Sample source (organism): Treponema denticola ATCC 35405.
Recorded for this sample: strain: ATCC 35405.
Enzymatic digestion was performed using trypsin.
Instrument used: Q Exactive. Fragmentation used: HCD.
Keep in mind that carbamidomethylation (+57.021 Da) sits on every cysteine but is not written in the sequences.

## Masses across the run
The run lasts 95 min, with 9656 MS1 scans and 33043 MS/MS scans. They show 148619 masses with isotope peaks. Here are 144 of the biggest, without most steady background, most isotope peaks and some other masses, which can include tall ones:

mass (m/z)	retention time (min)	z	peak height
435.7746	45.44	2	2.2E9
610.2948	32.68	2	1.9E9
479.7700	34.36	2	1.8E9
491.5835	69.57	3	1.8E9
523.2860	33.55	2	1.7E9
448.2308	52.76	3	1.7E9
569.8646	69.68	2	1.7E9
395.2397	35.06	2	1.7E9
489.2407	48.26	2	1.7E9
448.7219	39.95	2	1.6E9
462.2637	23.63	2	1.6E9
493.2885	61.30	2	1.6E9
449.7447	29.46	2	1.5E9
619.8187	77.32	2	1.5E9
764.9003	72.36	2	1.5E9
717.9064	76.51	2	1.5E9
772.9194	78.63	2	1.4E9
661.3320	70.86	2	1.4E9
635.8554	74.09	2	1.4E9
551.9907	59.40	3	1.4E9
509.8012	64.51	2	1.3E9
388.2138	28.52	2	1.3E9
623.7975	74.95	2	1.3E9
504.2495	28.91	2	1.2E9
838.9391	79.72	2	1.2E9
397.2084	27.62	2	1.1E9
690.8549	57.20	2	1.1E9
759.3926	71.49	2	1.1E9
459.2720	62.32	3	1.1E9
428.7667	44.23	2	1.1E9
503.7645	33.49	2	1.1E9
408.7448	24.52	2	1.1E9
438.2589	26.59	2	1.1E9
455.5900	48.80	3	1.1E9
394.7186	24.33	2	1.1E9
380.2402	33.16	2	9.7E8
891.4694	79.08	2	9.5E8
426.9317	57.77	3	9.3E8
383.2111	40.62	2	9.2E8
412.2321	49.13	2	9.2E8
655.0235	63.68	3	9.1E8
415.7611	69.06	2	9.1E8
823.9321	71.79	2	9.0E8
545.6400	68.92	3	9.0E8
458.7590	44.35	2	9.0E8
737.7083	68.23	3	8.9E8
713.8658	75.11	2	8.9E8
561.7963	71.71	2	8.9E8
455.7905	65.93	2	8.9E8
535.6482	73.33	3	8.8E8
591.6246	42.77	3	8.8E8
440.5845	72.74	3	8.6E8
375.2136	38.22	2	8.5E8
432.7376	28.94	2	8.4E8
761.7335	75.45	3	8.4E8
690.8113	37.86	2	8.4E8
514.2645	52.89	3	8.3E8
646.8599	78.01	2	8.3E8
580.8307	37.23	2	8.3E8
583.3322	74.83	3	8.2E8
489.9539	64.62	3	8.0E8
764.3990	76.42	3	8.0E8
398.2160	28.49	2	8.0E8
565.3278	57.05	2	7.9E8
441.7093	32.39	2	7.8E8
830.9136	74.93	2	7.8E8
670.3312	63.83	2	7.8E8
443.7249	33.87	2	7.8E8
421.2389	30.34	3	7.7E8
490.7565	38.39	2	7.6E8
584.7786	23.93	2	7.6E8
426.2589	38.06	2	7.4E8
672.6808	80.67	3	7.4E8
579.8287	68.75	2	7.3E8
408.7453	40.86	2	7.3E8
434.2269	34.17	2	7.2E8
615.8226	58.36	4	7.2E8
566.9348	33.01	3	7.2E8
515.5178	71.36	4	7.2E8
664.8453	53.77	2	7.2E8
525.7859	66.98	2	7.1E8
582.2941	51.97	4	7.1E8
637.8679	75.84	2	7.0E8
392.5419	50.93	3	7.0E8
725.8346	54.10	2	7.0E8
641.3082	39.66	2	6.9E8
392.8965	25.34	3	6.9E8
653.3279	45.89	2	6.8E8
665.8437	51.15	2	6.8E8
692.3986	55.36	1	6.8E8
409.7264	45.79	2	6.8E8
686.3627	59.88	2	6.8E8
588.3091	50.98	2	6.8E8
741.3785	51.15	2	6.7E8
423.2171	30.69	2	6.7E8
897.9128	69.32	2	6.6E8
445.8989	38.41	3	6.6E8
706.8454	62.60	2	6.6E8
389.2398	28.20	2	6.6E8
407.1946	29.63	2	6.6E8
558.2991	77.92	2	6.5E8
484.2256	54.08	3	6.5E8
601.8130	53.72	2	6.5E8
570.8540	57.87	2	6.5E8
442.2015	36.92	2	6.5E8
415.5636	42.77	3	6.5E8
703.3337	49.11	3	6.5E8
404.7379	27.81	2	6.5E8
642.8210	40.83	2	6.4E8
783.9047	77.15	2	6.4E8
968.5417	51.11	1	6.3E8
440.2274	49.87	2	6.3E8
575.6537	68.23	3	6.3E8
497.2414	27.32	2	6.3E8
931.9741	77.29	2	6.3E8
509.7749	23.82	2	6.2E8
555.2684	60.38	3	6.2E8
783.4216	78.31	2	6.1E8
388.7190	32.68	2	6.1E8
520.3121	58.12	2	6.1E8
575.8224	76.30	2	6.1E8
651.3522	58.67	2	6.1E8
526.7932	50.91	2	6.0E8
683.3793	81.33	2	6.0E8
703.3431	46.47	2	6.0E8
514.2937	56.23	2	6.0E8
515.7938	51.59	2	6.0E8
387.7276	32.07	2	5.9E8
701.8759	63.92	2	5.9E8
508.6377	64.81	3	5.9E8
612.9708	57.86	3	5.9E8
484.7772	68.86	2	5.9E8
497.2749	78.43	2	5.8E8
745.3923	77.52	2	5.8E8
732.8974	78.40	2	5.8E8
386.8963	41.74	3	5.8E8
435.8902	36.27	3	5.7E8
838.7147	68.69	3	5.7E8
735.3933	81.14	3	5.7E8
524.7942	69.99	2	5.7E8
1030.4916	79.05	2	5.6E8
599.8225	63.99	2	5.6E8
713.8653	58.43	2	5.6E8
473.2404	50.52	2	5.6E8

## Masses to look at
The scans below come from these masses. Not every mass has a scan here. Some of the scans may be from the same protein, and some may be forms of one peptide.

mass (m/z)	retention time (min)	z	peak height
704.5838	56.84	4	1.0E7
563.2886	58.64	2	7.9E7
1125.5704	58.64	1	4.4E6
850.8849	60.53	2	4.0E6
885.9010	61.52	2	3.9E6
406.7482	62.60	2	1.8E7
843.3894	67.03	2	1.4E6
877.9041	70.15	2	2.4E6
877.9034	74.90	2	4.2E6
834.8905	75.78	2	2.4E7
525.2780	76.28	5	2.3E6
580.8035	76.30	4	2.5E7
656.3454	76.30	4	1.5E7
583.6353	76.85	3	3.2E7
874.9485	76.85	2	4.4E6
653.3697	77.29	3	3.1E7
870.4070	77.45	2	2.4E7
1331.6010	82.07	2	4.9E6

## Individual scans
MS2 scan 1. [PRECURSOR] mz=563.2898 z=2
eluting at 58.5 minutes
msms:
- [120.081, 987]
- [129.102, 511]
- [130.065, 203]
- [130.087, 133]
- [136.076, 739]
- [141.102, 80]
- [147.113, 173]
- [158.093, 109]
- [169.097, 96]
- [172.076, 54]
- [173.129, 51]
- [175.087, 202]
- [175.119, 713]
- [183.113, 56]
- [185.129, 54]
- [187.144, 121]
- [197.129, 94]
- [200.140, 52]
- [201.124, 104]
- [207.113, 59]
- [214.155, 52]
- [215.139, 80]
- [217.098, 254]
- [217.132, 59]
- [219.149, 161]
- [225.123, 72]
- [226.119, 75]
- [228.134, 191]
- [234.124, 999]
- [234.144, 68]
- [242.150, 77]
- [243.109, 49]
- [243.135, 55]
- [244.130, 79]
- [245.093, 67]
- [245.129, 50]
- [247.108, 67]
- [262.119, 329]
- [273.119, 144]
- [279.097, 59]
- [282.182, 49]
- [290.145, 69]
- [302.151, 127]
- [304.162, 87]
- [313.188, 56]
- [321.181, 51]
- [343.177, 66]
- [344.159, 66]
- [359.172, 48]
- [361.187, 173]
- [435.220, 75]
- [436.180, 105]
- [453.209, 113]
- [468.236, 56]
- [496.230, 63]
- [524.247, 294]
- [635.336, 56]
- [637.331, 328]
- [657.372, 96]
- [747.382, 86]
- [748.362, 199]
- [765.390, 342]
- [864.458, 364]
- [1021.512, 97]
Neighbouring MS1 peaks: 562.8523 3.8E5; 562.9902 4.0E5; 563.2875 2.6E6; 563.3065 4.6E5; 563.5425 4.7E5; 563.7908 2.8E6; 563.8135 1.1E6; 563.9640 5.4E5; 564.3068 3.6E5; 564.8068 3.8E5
Fragment assignments: y1 = 175.119, y2 = 290.145, y3 = 453.209, y4 = 524.247, y5 = 637.331, y6 = 765.390, y7 = 864.458, b2 = 262.119, b3 = 361.187, y1-NH3 = 158.093, y2-NH3 = 273.119, y3-NH3 = 436.180, y6-H2O = 747.382, y6-NH3 = 748.362, b2-NH3 = 245.093, b3-H2O = 343.177, b3-NH3 = 344.159, a2 = 234.124, internal-LA = 185.129, internal-VQ-CO = 200.140, internal-QL-CO = 214.155, internal-VQ = 228.134, internal-QL = 242.150, internal-YD = 279.097, internal-QLA = 313.188, imm F = 120.081, imm Y = 136.076
Putative peptide: NFVQLAYDR [very high, 99%]

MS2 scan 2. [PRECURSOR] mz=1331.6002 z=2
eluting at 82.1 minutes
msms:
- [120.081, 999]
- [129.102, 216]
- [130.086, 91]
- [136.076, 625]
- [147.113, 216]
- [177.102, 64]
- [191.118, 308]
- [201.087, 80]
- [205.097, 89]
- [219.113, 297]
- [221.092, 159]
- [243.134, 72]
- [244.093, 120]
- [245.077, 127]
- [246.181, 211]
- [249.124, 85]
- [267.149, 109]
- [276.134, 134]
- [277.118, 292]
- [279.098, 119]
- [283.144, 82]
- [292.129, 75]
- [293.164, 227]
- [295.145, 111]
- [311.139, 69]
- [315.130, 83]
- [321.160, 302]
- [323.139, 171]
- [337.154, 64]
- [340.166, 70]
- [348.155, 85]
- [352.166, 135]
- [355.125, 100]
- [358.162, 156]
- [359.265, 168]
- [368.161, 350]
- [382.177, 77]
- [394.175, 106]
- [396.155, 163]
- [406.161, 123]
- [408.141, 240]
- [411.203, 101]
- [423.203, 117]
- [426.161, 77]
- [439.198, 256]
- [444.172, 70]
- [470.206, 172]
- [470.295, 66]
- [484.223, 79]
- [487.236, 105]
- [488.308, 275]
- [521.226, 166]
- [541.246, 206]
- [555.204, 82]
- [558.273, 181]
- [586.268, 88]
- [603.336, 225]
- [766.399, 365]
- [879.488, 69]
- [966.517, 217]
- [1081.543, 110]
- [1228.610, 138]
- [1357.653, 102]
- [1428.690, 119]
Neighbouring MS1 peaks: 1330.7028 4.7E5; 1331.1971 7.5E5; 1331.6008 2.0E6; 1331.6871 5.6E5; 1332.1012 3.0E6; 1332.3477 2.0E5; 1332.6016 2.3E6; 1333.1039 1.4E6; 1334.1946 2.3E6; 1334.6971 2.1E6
Fragment assignments: y1 = 147.113, y2 = 246.181, y3 = 359.265, y4 = 488.308, y5 = 603.336, y6 = 766.399, y7 = 879.488, y8 = 966.517, y9 = 1081.543, y10 = 1228.610, y11 = 1357.653, y12 = 1428.690, b2 = 219.113, b3 = 382.177, b4 = 439.198, b5 = 586.268, y1-H2O = 129.102, y1-NH3 = 130.086, y4-H2O = 470.295, a2 = 191.118, a4 = 411.203, a5 = 558.273, internal-GF-CO = 177.102, internal-EA = 201.087, internal-GF = 205.097, internal-YG = 221.092, internal-EL = 243.134, internal-EN = 244.093, internal-DE = 245.077, internal-FE-CO = 249.124, internal-FF-CO = 267.149, internal-FE = 277.118, internal-YD = 279.098, internal-FY-CO = 283.144, internal-FF = 295.145, internal-FY = 311.139, internal-NEA = 315.130, internal-AEF = 348.155, internal-GFF = 352.166, internal-DEL = 358.162, internal-FYG = 368.161, internal-FEE = 406.161, internal-YDE = 408.141, internal-ENEA = 444.172, internal-IYDE = 521.226, imm F = 120.081, imm Y = 136.076
Putative peptide: AFYGFFEENEAEFDSIYDELVK [very high, 99%]

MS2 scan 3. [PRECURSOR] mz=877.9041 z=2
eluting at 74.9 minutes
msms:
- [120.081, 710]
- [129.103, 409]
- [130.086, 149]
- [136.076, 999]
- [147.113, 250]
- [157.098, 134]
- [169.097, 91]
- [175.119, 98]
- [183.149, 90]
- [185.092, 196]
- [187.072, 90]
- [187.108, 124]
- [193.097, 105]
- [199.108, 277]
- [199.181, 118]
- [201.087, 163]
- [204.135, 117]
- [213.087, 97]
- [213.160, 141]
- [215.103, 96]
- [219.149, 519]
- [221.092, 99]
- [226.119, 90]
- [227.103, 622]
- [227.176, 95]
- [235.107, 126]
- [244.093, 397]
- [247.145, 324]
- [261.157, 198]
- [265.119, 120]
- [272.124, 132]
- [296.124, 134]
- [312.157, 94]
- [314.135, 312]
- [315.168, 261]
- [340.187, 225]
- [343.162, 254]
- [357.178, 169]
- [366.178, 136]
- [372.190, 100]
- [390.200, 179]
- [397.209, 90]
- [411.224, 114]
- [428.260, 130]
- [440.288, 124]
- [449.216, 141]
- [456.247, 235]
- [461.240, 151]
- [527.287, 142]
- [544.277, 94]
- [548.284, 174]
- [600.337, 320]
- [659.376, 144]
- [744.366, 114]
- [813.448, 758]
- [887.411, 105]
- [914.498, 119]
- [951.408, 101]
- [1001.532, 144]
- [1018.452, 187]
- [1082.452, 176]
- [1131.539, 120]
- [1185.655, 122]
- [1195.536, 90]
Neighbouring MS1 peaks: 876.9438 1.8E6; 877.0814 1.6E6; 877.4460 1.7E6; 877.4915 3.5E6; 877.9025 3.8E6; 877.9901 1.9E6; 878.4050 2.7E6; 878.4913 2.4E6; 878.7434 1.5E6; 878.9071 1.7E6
Fragment assignments: y1 = 147.113, y2 = 261.157, y3 = 390.200, y4 = 461.240, y8 = 951.408, y9 = 1082.452, y10 = 1195.536, b2 = 247.145, y1-H2O = 129.103, y1-NH3 = 130.086, y3-H2O = 372.190, y5-CH4SO = 544.277, y8-CH4SO = 887.411, y9-CH4SO = 1018.452, y10-CH4SO = 1131.539, a2 = 219.149, internal-SPE-H2O = 296.124, internal-SPE = 314.135, internal-PEI = 340.187, imm F = 120.081
Putative peptide: VFSPEIMDDLM[+15.9949]AENK [high, 90%] or VFSPEIM[+15.9949]DDLMAENK [very low, 10%]
These differ only in where the modification sits.
Further peaks fit a co-eluting peptide: GADVLIALSTPGPNTVTK/2 at m/z 877.49, with b3 = 244.093, b4 = 343.162, b5 = 456.247, y6 = 659.376, y8 = 813.448, y9 = 914.498, y10 = 1001.532, y12 = 1185.655

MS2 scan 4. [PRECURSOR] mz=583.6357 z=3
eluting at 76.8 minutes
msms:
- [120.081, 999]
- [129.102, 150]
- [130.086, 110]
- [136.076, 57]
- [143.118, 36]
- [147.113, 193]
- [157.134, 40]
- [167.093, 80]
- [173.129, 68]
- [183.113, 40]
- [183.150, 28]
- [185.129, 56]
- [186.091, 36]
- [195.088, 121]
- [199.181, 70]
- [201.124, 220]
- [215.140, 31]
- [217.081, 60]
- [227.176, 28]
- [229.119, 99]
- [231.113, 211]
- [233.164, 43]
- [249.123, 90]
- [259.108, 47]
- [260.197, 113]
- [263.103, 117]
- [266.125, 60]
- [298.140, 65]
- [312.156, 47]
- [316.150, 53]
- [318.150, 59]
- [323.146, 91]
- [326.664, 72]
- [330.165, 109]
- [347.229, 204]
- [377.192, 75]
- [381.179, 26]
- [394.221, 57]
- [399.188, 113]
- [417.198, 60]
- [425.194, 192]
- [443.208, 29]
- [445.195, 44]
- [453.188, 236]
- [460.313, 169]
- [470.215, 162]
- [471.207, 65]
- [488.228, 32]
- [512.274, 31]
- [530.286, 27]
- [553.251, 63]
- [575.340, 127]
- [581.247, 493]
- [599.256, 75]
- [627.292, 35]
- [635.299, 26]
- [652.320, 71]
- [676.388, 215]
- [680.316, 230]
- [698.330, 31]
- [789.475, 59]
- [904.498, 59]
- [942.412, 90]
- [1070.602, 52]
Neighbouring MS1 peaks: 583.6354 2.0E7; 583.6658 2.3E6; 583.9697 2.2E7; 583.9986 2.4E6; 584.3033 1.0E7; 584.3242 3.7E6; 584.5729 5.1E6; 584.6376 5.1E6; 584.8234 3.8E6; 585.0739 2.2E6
Fragment assignments: y1 = 147.113, y2 = 260.197, y3 = 347.229, y4 = 460.313, y5 = 575.340, y6 = 676.388, y7 = 789.475, y8 = 904.498, b5 = 599.256, b6 = 698.330, y1-H2O = 129.102, y1-NH3 = 130.086, b2-H2O = 259.108, b4-H2O = 453.188, b5-H2O = 581.247, b6-H2O = 680.316, b8-H2O = 942.412, a2 = 249.123, internal-GH-CO = 167.093, internal-LS-CO = 173.129, internal-LS-H2O = 183.113, internal-GH = 195.088, internal-LS = 201.124, internal-LT = 215.140, internal-TD = 217.081, internal-DL = 229.119, internal-FD = 263.103, internal-HQ = 266.125, internal-DLS-H2O = 298.140, internal-DLT-H2O = 312.156, internal-DLS = 316.150, internal-GHQ = 323.146, internal-DLT = 330.165, internal-TDLS = 417.198, internal-DLTD = 445.195, internal-FGHQ = 470.215, imm F = 120.081
Putative peptide: EFGHQVFDLTDLSLK [very high, 99%]

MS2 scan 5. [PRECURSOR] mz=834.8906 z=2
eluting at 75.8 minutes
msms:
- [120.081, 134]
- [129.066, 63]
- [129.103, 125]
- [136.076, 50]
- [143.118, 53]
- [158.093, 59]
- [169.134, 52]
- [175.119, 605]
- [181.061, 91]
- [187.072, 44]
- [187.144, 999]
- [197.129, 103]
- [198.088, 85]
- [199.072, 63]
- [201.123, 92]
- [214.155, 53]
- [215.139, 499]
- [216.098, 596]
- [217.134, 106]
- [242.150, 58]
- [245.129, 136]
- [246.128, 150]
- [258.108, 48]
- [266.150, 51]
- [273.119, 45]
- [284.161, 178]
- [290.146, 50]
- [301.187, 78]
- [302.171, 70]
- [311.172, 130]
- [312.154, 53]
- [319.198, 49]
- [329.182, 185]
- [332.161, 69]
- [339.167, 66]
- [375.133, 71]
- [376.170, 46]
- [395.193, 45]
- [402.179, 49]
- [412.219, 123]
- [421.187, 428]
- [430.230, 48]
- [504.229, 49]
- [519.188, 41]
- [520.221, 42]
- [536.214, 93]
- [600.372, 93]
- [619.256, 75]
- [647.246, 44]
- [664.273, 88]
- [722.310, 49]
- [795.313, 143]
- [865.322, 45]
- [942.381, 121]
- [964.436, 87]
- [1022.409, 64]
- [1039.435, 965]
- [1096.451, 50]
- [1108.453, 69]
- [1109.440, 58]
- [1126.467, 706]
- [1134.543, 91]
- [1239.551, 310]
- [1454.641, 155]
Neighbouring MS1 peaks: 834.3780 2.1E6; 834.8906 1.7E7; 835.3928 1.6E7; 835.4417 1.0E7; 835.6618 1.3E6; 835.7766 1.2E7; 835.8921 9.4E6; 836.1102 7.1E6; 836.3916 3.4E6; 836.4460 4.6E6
Fragment assignments: y1 = 175.119, y2 = 290.146, y3 = 421.187, y4 = 536.214, y5 = 664.273, y6 = 795.313, y7 = 942.381, y8 = 1039.435, y8^2 = 520.221, y9 = 1126.467, y10 = 1239.551, y12 = 1454.641, b2 = 215.139, b3 = 302.171, b4 = 430.230, y1-NH3 = 158.093, y2-NH3 = 273.119, y4-NH3 = 519.188, y5-NH3 = 647.246, y8-NH3 = 1022.409, y9-H2O = 1108.453, y9-NH3 = 1109.440, b2-H2O = 197.129, b3-H2O = 284.161, b4-H2O = 412.219, a2 = 187.144, internal-SQ-H2O = 198.088, internal-LS = 201.123, internal-QL-CO = 214.155, internal-SQ = 216.098, internal-PF-CO = 217.134, internal-QL = 242.150, internal-PF = 245.129, internal-LSQ-H2O = 311.172, internal-LSQ = 329.182, internal-SPF = 332.161, internal-MQD = 375.133, internal-PFM = 376.170, internal-PFMQ = 504.229, internal-PFMQD = 619.256, imm F = 120.081
Putative peptide: TLSQLSPFMQDMDR [very high, 99%]

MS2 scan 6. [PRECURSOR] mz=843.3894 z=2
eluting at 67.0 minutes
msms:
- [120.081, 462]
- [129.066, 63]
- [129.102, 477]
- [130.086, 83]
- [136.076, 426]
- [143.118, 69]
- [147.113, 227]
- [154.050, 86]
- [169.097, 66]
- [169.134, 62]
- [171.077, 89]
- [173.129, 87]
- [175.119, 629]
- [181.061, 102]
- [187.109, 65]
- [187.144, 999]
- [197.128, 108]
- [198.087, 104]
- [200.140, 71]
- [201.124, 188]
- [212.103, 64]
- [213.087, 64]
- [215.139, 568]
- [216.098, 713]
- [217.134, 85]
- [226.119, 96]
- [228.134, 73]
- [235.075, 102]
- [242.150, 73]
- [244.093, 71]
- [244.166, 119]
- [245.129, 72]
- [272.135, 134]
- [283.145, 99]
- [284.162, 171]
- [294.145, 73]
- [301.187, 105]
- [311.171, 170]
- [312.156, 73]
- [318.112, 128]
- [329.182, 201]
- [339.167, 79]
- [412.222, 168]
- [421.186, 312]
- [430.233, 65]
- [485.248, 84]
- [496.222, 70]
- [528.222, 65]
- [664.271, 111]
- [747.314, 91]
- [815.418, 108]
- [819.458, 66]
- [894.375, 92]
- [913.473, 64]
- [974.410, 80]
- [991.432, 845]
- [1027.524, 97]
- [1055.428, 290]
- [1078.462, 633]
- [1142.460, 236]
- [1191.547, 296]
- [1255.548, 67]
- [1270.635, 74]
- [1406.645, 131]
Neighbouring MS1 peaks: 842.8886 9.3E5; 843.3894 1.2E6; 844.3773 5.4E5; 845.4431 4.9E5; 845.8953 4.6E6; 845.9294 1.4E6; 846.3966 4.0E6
Fragment assignments: y1 = 175.119, y3 = 421.186, y5 = 664.271, y8 = 1055.428, y8^2 = 528.222, y9 = 1142.460, y10 = 1255.548, b2 = 215.139, b4 = 430.233, y2-H2O = 272.135, y6-CH4SO = 747.314, y7-CH4SO = 894.375, y8-CH4SO = 991.432, y8-CH4SO^2 = 496.222, y9-CH4SO = 1078.462, y10-CH4SO = 1191.547, y12-CH4SO = 1406.645, b2-H2O = 197.128, b3-H2O = 284.162, b4-H2O = 412.222, a2 = 187.144, internal-LSQ-H2O = 311.171, internal-LSQ = 329.182, imm F = 120.081
Putative peptide: TLSQLSPFM[+15.9949]QDMDR as its M+1 isotope [very high, 98%]

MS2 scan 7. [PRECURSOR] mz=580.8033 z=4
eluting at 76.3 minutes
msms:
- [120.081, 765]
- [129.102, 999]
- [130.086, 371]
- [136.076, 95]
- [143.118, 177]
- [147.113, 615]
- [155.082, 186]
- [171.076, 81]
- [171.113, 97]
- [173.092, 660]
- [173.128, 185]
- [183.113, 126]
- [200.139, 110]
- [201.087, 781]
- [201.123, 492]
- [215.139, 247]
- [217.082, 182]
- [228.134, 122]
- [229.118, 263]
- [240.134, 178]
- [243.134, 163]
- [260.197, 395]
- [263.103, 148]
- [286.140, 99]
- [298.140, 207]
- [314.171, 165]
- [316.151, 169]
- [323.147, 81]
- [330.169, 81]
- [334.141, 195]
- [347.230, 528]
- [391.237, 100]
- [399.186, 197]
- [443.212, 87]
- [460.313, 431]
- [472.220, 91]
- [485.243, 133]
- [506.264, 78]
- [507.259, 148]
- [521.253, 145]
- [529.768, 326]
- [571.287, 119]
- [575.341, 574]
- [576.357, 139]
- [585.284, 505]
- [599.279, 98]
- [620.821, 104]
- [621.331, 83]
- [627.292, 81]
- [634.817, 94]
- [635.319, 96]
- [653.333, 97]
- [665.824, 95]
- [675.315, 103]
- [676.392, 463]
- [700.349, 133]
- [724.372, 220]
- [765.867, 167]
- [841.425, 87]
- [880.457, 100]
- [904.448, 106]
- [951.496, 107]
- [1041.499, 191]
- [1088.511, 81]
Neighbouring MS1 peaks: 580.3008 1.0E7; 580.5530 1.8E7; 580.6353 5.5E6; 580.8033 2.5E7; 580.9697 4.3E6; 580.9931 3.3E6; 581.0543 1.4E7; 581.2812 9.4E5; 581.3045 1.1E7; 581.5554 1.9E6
Fragment assignments: y1 = 147.113, y2 = 260.197, y3 = 347.230, y4 = 460.313, y5 = 575.341, y6 = 676.392, b2 = 201.087, b3 = 314.171, b4 = 443.212, b6 = 700.349, b8 = 904.448, b9 = 1041.499, b9^2 = 521.253, b10^2 = 585.284, b11^2 = 634.817, b13^2 = 765.867, y1-H2O = 129.102, y1-NH3 = 130.086, a2 = 173.092, internal-LS-CO = 173.128, internal-LS-H2O = 183.113, internal-QV-CO = 200.139, internal-LS = 201.123, internal-LT = 215.139, internal-TD = 217.082, internal-QV = 228.134, internal-DL = 229.118, internal-EL = 243.134, internal-FD = 263.103, internal-DLS-H2O = 298.140, internal-DLS = 316.151, internal-GHQ = 323.147, internal-DLT = 330.169, internal-EFG = 334.141, imm F = 120.081, b11^2 iso1 = 635.319
Putative peptide: AELEKEFGHQVFDLTDLSLK as its M+1 isotope [very high, 99%]

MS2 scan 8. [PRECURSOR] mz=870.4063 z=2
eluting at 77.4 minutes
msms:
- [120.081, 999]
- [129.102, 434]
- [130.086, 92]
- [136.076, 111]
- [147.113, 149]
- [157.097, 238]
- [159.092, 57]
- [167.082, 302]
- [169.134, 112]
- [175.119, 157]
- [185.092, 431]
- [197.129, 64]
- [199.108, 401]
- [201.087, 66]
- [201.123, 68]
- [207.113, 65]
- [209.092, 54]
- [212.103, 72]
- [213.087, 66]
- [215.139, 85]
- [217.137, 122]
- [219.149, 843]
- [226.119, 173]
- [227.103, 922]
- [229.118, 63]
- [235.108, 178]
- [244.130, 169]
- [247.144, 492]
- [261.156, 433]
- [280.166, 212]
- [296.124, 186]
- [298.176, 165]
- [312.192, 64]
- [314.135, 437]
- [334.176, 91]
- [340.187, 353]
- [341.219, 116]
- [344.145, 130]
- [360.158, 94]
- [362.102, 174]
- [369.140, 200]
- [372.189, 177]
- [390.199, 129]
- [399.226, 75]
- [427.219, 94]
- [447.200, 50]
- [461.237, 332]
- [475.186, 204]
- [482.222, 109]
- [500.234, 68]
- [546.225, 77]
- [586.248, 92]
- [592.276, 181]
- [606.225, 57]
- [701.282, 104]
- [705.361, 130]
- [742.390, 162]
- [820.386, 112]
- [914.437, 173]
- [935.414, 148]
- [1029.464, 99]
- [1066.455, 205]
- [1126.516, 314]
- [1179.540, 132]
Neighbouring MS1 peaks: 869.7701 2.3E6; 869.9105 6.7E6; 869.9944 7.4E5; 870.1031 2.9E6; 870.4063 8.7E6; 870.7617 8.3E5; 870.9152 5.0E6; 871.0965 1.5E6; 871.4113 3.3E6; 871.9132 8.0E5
Fragment assignments: y1 = 147.113, y2 = 261.156, y3 = 390.199, y4 = 461.237, y5 = 592.276, y6 = 705.361, y7 = 820.386, y8 = 935.414, y9 = 1066.455, y10 = 1179.540, b2 = 247.144, b3 = 334.176, y1-H2O = 129.102, y1-NH3 = 130.086, y2-NH3 = 244.130, y3-H2O = 372.189, a2 = 219.149, internal-SPE-H2O = 296.124, internal-SPE = 314.135, internal-PEI = 340.187, internal-DDL = 344.145, internal-IMD = 360.158, internal-MDD = 362.102, internal-SPEI = 427.219, internal-IMDD = 475.186, internal-PEIMDD = 701.282, imm F = 120.081
Putative peptide: VFSPEIMDDLMAENK as its M+1 isotope [very high, 99%]

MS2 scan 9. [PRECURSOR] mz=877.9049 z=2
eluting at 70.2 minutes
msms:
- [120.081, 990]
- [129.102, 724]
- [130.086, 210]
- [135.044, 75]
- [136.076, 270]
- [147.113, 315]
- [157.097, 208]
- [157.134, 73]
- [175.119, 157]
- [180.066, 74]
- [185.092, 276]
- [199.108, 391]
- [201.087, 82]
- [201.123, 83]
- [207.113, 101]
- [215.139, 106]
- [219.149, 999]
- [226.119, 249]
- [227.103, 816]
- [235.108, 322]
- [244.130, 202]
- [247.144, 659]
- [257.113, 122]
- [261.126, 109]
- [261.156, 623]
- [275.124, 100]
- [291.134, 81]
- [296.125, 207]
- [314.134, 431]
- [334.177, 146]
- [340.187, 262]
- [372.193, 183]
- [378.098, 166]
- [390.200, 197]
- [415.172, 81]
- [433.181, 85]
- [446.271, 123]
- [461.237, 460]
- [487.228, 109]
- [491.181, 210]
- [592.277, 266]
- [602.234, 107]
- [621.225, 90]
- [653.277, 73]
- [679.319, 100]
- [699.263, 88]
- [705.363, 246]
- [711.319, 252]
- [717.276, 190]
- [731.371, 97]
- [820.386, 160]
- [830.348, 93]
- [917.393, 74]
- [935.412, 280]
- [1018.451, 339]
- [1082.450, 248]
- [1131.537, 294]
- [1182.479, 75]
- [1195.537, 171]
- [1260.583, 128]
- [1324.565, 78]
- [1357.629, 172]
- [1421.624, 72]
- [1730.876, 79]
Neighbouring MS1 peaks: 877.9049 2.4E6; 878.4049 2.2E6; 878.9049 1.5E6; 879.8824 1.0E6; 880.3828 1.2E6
The same precursor as scan 3, but 5 min earlier. A modification may sit on another residue here, which would move the fragments between the two sites. The peaks in common include scan 3's b2, y1, y2, y3, y4, y9 and y10.
Fragment assignments: y1 = 147.113, y2 = 261.156, y3 = 390.200, y4 = 461.237, y5 = 592.277, y6 = 705.363, y9 = 1082.450, y10 = 1195.537, y11 = 1324.565, y12 = 1421.624, y12^2 = 711.319, b2 = 247.144, b3 = 334.177, b7 = 820.386, b8 = 935.412, y1-H2O = 129.102, y1-NH3 = 130.086, y2-NH3 = 244.130, y3-H2O = 372.193, y9-CH4SO = 1018.451, y10-CH4SO = 1131.537, y11-CH4SO = 1260.583, y12-CH4SO = 1357.629, y12-CH4SO^2 = 679.319, a2 = 219.149, internal-SP-CO = 157.097, internal-SP = 185.092, internal-PE-CO = 199.108, internal-AE = 201.087, internal-FS-CO = 207.113, internal-PE = 227.103, internal-FS = 235.108, internal-IM[+15.9949] = 261.126, internal-SPE-H2O = 296.125, internal-SPE = 314.134, internal-PEI = 340.187, internal-M[+15.9949]DD = 378.098, internal-IM[+15.9949]DD = 491.181, internal-PEIM[+15.9949]DD = 717.276, imm F = 120.081
Putative peptide: VFSPEIM[+15.9949]DDLMAENK [very high, 99%]

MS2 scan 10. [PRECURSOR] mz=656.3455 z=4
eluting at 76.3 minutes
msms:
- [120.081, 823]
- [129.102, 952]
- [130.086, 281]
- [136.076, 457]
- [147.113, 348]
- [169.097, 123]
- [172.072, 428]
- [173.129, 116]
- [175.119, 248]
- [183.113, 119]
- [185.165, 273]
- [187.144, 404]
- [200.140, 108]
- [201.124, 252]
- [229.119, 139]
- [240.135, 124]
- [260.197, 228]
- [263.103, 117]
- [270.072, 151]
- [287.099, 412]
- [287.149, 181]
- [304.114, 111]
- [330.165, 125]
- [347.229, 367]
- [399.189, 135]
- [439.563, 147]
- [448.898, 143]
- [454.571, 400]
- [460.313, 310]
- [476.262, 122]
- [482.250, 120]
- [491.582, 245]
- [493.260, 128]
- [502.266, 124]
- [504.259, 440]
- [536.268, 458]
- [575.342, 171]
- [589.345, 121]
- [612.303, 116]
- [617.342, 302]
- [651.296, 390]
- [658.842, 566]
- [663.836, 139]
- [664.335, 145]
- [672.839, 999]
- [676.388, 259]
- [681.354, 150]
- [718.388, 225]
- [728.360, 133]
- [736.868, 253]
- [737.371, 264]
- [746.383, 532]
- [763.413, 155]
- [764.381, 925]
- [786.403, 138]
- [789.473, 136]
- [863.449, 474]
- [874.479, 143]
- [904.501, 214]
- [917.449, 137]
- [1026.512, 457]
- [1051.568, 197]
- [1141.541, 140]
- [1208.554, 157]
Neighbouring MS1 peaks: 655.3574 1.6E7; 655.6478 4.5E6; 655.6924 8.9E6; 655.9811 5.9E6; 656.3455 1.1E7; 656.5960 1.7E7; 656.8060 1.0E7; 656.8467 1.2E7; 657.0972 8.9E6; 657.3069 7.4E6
Relative to scan 4, the neutral mass is about 873.47 Da heavier. Recurring here: that scan's y1, y2, y3, y4, y5, y6, y7 and y8.
Fragment assignments: y1 = 147.113, y2 = 260.197, y3 = 347.229, y4 = 460.313, y5 = 575.342, y6 = 676.388, y7 = 789.473, y8 = 904.501, y9 = 1051.568, b4 = 504.259, b5 = 617.342, b6 = 746.383, b7 = 874.479, b8^2 = 502.266, b11^2 = 672.839, b11^3 = 448.898, b12^2 = 736.868, b12^3 = 491.582, b13^2 = 786.403, b15^2 = 917.449, y1-H2O = 129.102, y1-NH3 = 130.086, b2-NH3 = 287.149, b8-H2O^2 = 493.260, b11-H2O^2 = 663.836, a4 = 476.262, a5 = 589.345, a6 = 718.388, internal-LS-CO = 173.129, internal-LS-H2O = 183.113, internal-LS = 201.124, internal-DL = 229.119, internal-FD = 263.103, internal-DLT = 330.165, imm F = 120.081, b11-H2O^2 iso1 = 664.335, b12^2 iso1 = 737.371
Putative peptide: FRAELEKEFGHQVFDLTDLSLK [very high, 99%]

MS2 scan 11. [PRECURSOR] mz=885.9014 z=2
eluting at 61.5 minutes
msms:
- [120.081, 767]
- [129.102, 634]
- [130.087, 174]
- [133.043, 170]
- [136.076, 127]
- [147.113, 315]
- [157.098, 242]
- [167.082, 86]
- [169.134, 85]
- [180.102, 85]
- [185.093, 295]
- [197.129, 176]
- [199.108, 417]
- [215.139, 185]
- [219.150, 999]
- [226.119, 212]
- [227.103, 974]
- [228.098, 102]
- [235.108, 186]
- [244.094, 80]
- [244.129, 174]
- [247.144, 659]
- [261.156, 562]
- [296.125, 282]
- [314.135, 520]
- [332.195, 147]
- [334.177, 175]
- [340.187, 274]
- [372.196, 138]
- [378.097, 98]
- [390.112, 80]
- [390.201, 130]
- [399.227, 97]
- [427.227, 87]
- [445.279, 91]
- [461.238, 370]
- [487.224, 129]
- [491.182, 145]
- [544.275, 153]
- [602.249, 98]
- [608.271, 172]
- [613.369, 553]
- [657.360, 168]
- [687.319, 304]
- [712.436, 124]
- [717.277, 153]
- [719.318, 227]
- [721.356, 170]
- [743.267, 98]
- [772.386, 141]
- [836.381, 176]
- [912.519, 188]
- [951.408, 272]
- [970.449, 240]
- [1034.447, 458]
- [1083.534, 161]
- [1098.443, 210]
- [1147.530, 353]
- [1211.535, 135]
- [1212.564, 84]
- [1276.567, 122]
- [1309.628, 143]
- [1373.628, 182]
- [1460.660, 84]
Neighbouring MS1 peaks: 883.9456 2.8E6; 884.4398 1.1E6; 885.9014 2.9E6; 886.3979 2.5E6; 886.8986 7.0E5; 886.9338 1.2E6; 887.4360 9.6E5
Compared with scan 9, this peptide measures about 15.99 Da heavier. Recurring here: scan 9's b2, b3, y1, y2, y3 and y4. Moved by the same mass, divided by the ion's charge: scan 9's y5 to 608.271, y6 to 721.356, y9 to 1098.443, y10 to 1211.535, y12^2 to 719.318.
Fragment assignments: y1 = 147.113, y2 = 261.156, y3 = 390.201, y4 = 461.238, y5 = 608.271, y6 = 721.356, y7 = 836.381, y8 = 951.408, y9 = 1098.443, y10 = 1211.535, y12^2 = 719.318, b2 = 247.144, b3 = 334.177, y1-H2O = 129.102, y1-NH3 = 130.087, y2-NH3 = 244.129, y5-CH4SO = 544.275, y6-CH4SO = 657.360, y7-CH4SO = 772.386, y9-CH4SO = 1034.447, y10-CH4SO = 1147.530, y11-CH4SO = 1276.567, y12-CH4SO = 1373.628, y12-CH4SO^2 = 687.319, y13-CH4SO = 1460.660, a2 = 219.150, internal-SPE-H2O = 296.125, internal-SPE = 314.135, internal-PEI = 340.187, internal-M[+15.9949]DD = 378.097, internal-PEIM[+15.9949] = 487.224, internal-IM[+15.9949]DD = 491.182, internal-PEIM[+15.9949]D = 602.249, internal-PEIM[+15.9949]DD = 717.277, imm F = 120.081
Putative peptide: VFSPEIM[+15.9949]DDLM[+15.9949]AENK [very high, 99%]

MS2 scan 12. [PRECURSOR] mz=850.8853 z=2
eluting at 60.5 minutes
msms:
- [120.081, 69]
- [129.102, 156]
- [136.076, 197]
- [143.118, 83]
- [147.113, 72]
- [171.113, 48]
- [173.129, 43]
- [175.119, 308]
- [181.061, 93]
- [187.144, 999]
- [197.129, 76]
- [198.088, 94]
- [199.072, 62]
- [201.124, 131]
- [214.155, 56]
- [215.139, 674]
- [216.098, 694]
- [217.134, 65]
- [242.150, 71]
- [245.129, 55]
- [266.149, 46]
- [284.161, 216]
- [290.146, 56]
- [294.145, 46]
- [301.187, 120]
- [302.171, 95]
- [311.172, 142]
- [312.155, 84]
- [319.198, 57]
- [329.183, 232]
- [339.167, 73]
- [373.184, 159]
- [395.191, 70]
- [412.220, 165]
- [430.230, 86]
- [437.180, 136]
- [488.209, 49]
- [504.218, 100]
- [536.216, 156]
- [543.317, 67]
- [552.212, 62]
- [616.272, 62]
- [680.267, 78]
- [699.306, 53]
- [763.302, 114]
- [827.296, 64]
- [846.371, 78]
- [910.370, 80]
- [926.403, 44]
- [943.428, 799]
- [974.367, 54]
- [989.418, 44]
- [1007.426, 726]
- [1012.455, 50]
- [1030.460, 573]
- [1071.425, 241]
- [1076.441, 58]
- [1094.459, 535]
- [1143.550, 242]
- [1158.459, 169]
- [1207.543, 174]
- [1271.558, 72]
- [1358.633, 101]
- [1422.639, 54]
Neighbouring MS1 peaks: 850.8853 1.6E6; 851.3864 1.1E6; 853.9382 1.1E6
Against scan 5, the neutral mass is about 31.99 Da heavier. Recurring here: that scan's b2, b3, b4, y1 and y2. Shifted by that mass, divided by the ion's charge: that scan's y6 to 827.296, y7 to 974.367, y8 to 1071.425, y8^2 to 536.216, y9 to 1158.459.
Fragment assignments: y1 = 175.119, y2 = 290.146, y3 = 437.180, y4 = 552.212, y5 = 680.267, y6 = 827.296, y7 = 974.367, y8 = 1071.425, y8^2 = 536.216, y9 = 1158.459, b2 = 215.139, b3 = 302.171, b4 = 430.230, b5 = 543.317, y3-CH4SO = 373.184, y4-CH4SO = 488.209, y5-CH4SO = 616.272, y6-CH4SO = 763.302, y7-CH4SO = 910.370, y8-CH4SO = 1007.426, y8-CH4SO^2 = 504.218, y9-CH4SO = 1094.459, y10-CH4SO = 1207.543, y12-CH4SO = 1422.639, b2-H2O = 197.129, b3-H2O = 284.161, b4-H2O = 412.220, a2 = 187.144, internal-LSQ-H2O = 311.172, internal-LSQ = 329.183, imm F = 120.081
Putative peptide: TLSQLSPFM[+15.9949]QDM[+15.9949]DR [very high, 99%]

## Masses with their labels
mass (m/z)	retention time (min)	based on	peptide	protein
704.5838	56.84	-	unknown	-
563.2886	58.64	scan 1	NFVQLAYDR	Oligoendopeptidase F, putative (Q73J38)
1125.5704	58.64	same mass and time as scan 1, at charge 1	NFVQLAYDR	Oligoendopeptidase F, putative (Q73J38)
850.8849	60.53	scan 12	TLSQLSPFM[+15.9949]QDM[+15.9949]DR	Oligoendopeptidase F, putative (Q73J38)
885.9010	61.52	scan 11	VFSPEIM[+15.9949]DDLM[+15.9949]AENK	Oligoendopeptidase F, putative (Q73J38)
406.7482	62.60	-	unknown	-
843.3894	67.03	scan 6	TLSQLSPFM[+15.9949]QDMDR as its M+1 isotope	Oligoendopeptidase F, putative (Q73J38)
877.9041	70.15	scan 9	VFSPEIM[+15.9949]DDLMAENK	Oligoendopeptidase F, putative (Q73J38)
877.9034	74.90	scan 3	VFSPEIMDDLM[+15.9949]AENK (site uncertain)	Oligoendopeptidase F, putative (Q73J38)
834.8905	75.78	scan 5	TLSQLSPFMQDMDR	Oligoendopeptidase F, putative (Q73J38)
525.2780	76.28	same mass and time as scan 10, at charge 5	FRAELEKEFGHQVFDLTDLSLK	Oligoendopeptidase F, putative (Q73J38)
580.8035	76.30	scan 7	AELEKEFGHQVFDLTDLSLK as its M+1 isotope	Oligoendopeptidase F, putative (Q73J38)
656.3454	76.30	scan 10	FRAELEKEFGHQVFDLTDLSLK	Oligoendopeptidase F, putative (Q73J38)
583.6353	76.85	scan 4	EFGHQVFDLTDLSLK	Oligoendopeptidase F, putative (Q73J38)
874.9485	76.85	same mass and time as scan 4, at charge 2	EFGHQVFDLTDLSLK	Oligoendopeptidase F, putative (Q73J38)
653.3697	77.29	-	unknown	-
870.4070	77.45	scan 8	VFSPEIMDDLMAENK as its M+1 isotope	Oligoendopeptidase F, putative (Q73J38)
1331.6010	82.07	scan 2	AFYGFFEENEAEFDSIYDELVK	Oligoendopeptidase F, putative (Q73J38)

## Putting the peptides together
- Scans 1, 2, 3, 4, 5, 6, 7, 8, 9, 10, 11 and 12: 7 peptides of Oligoendopeptidase F, putative (TDE_2738, Q73J38). These scans cover residues 112-148, 170-183, 192-213 and 226-234 of its 576 residues.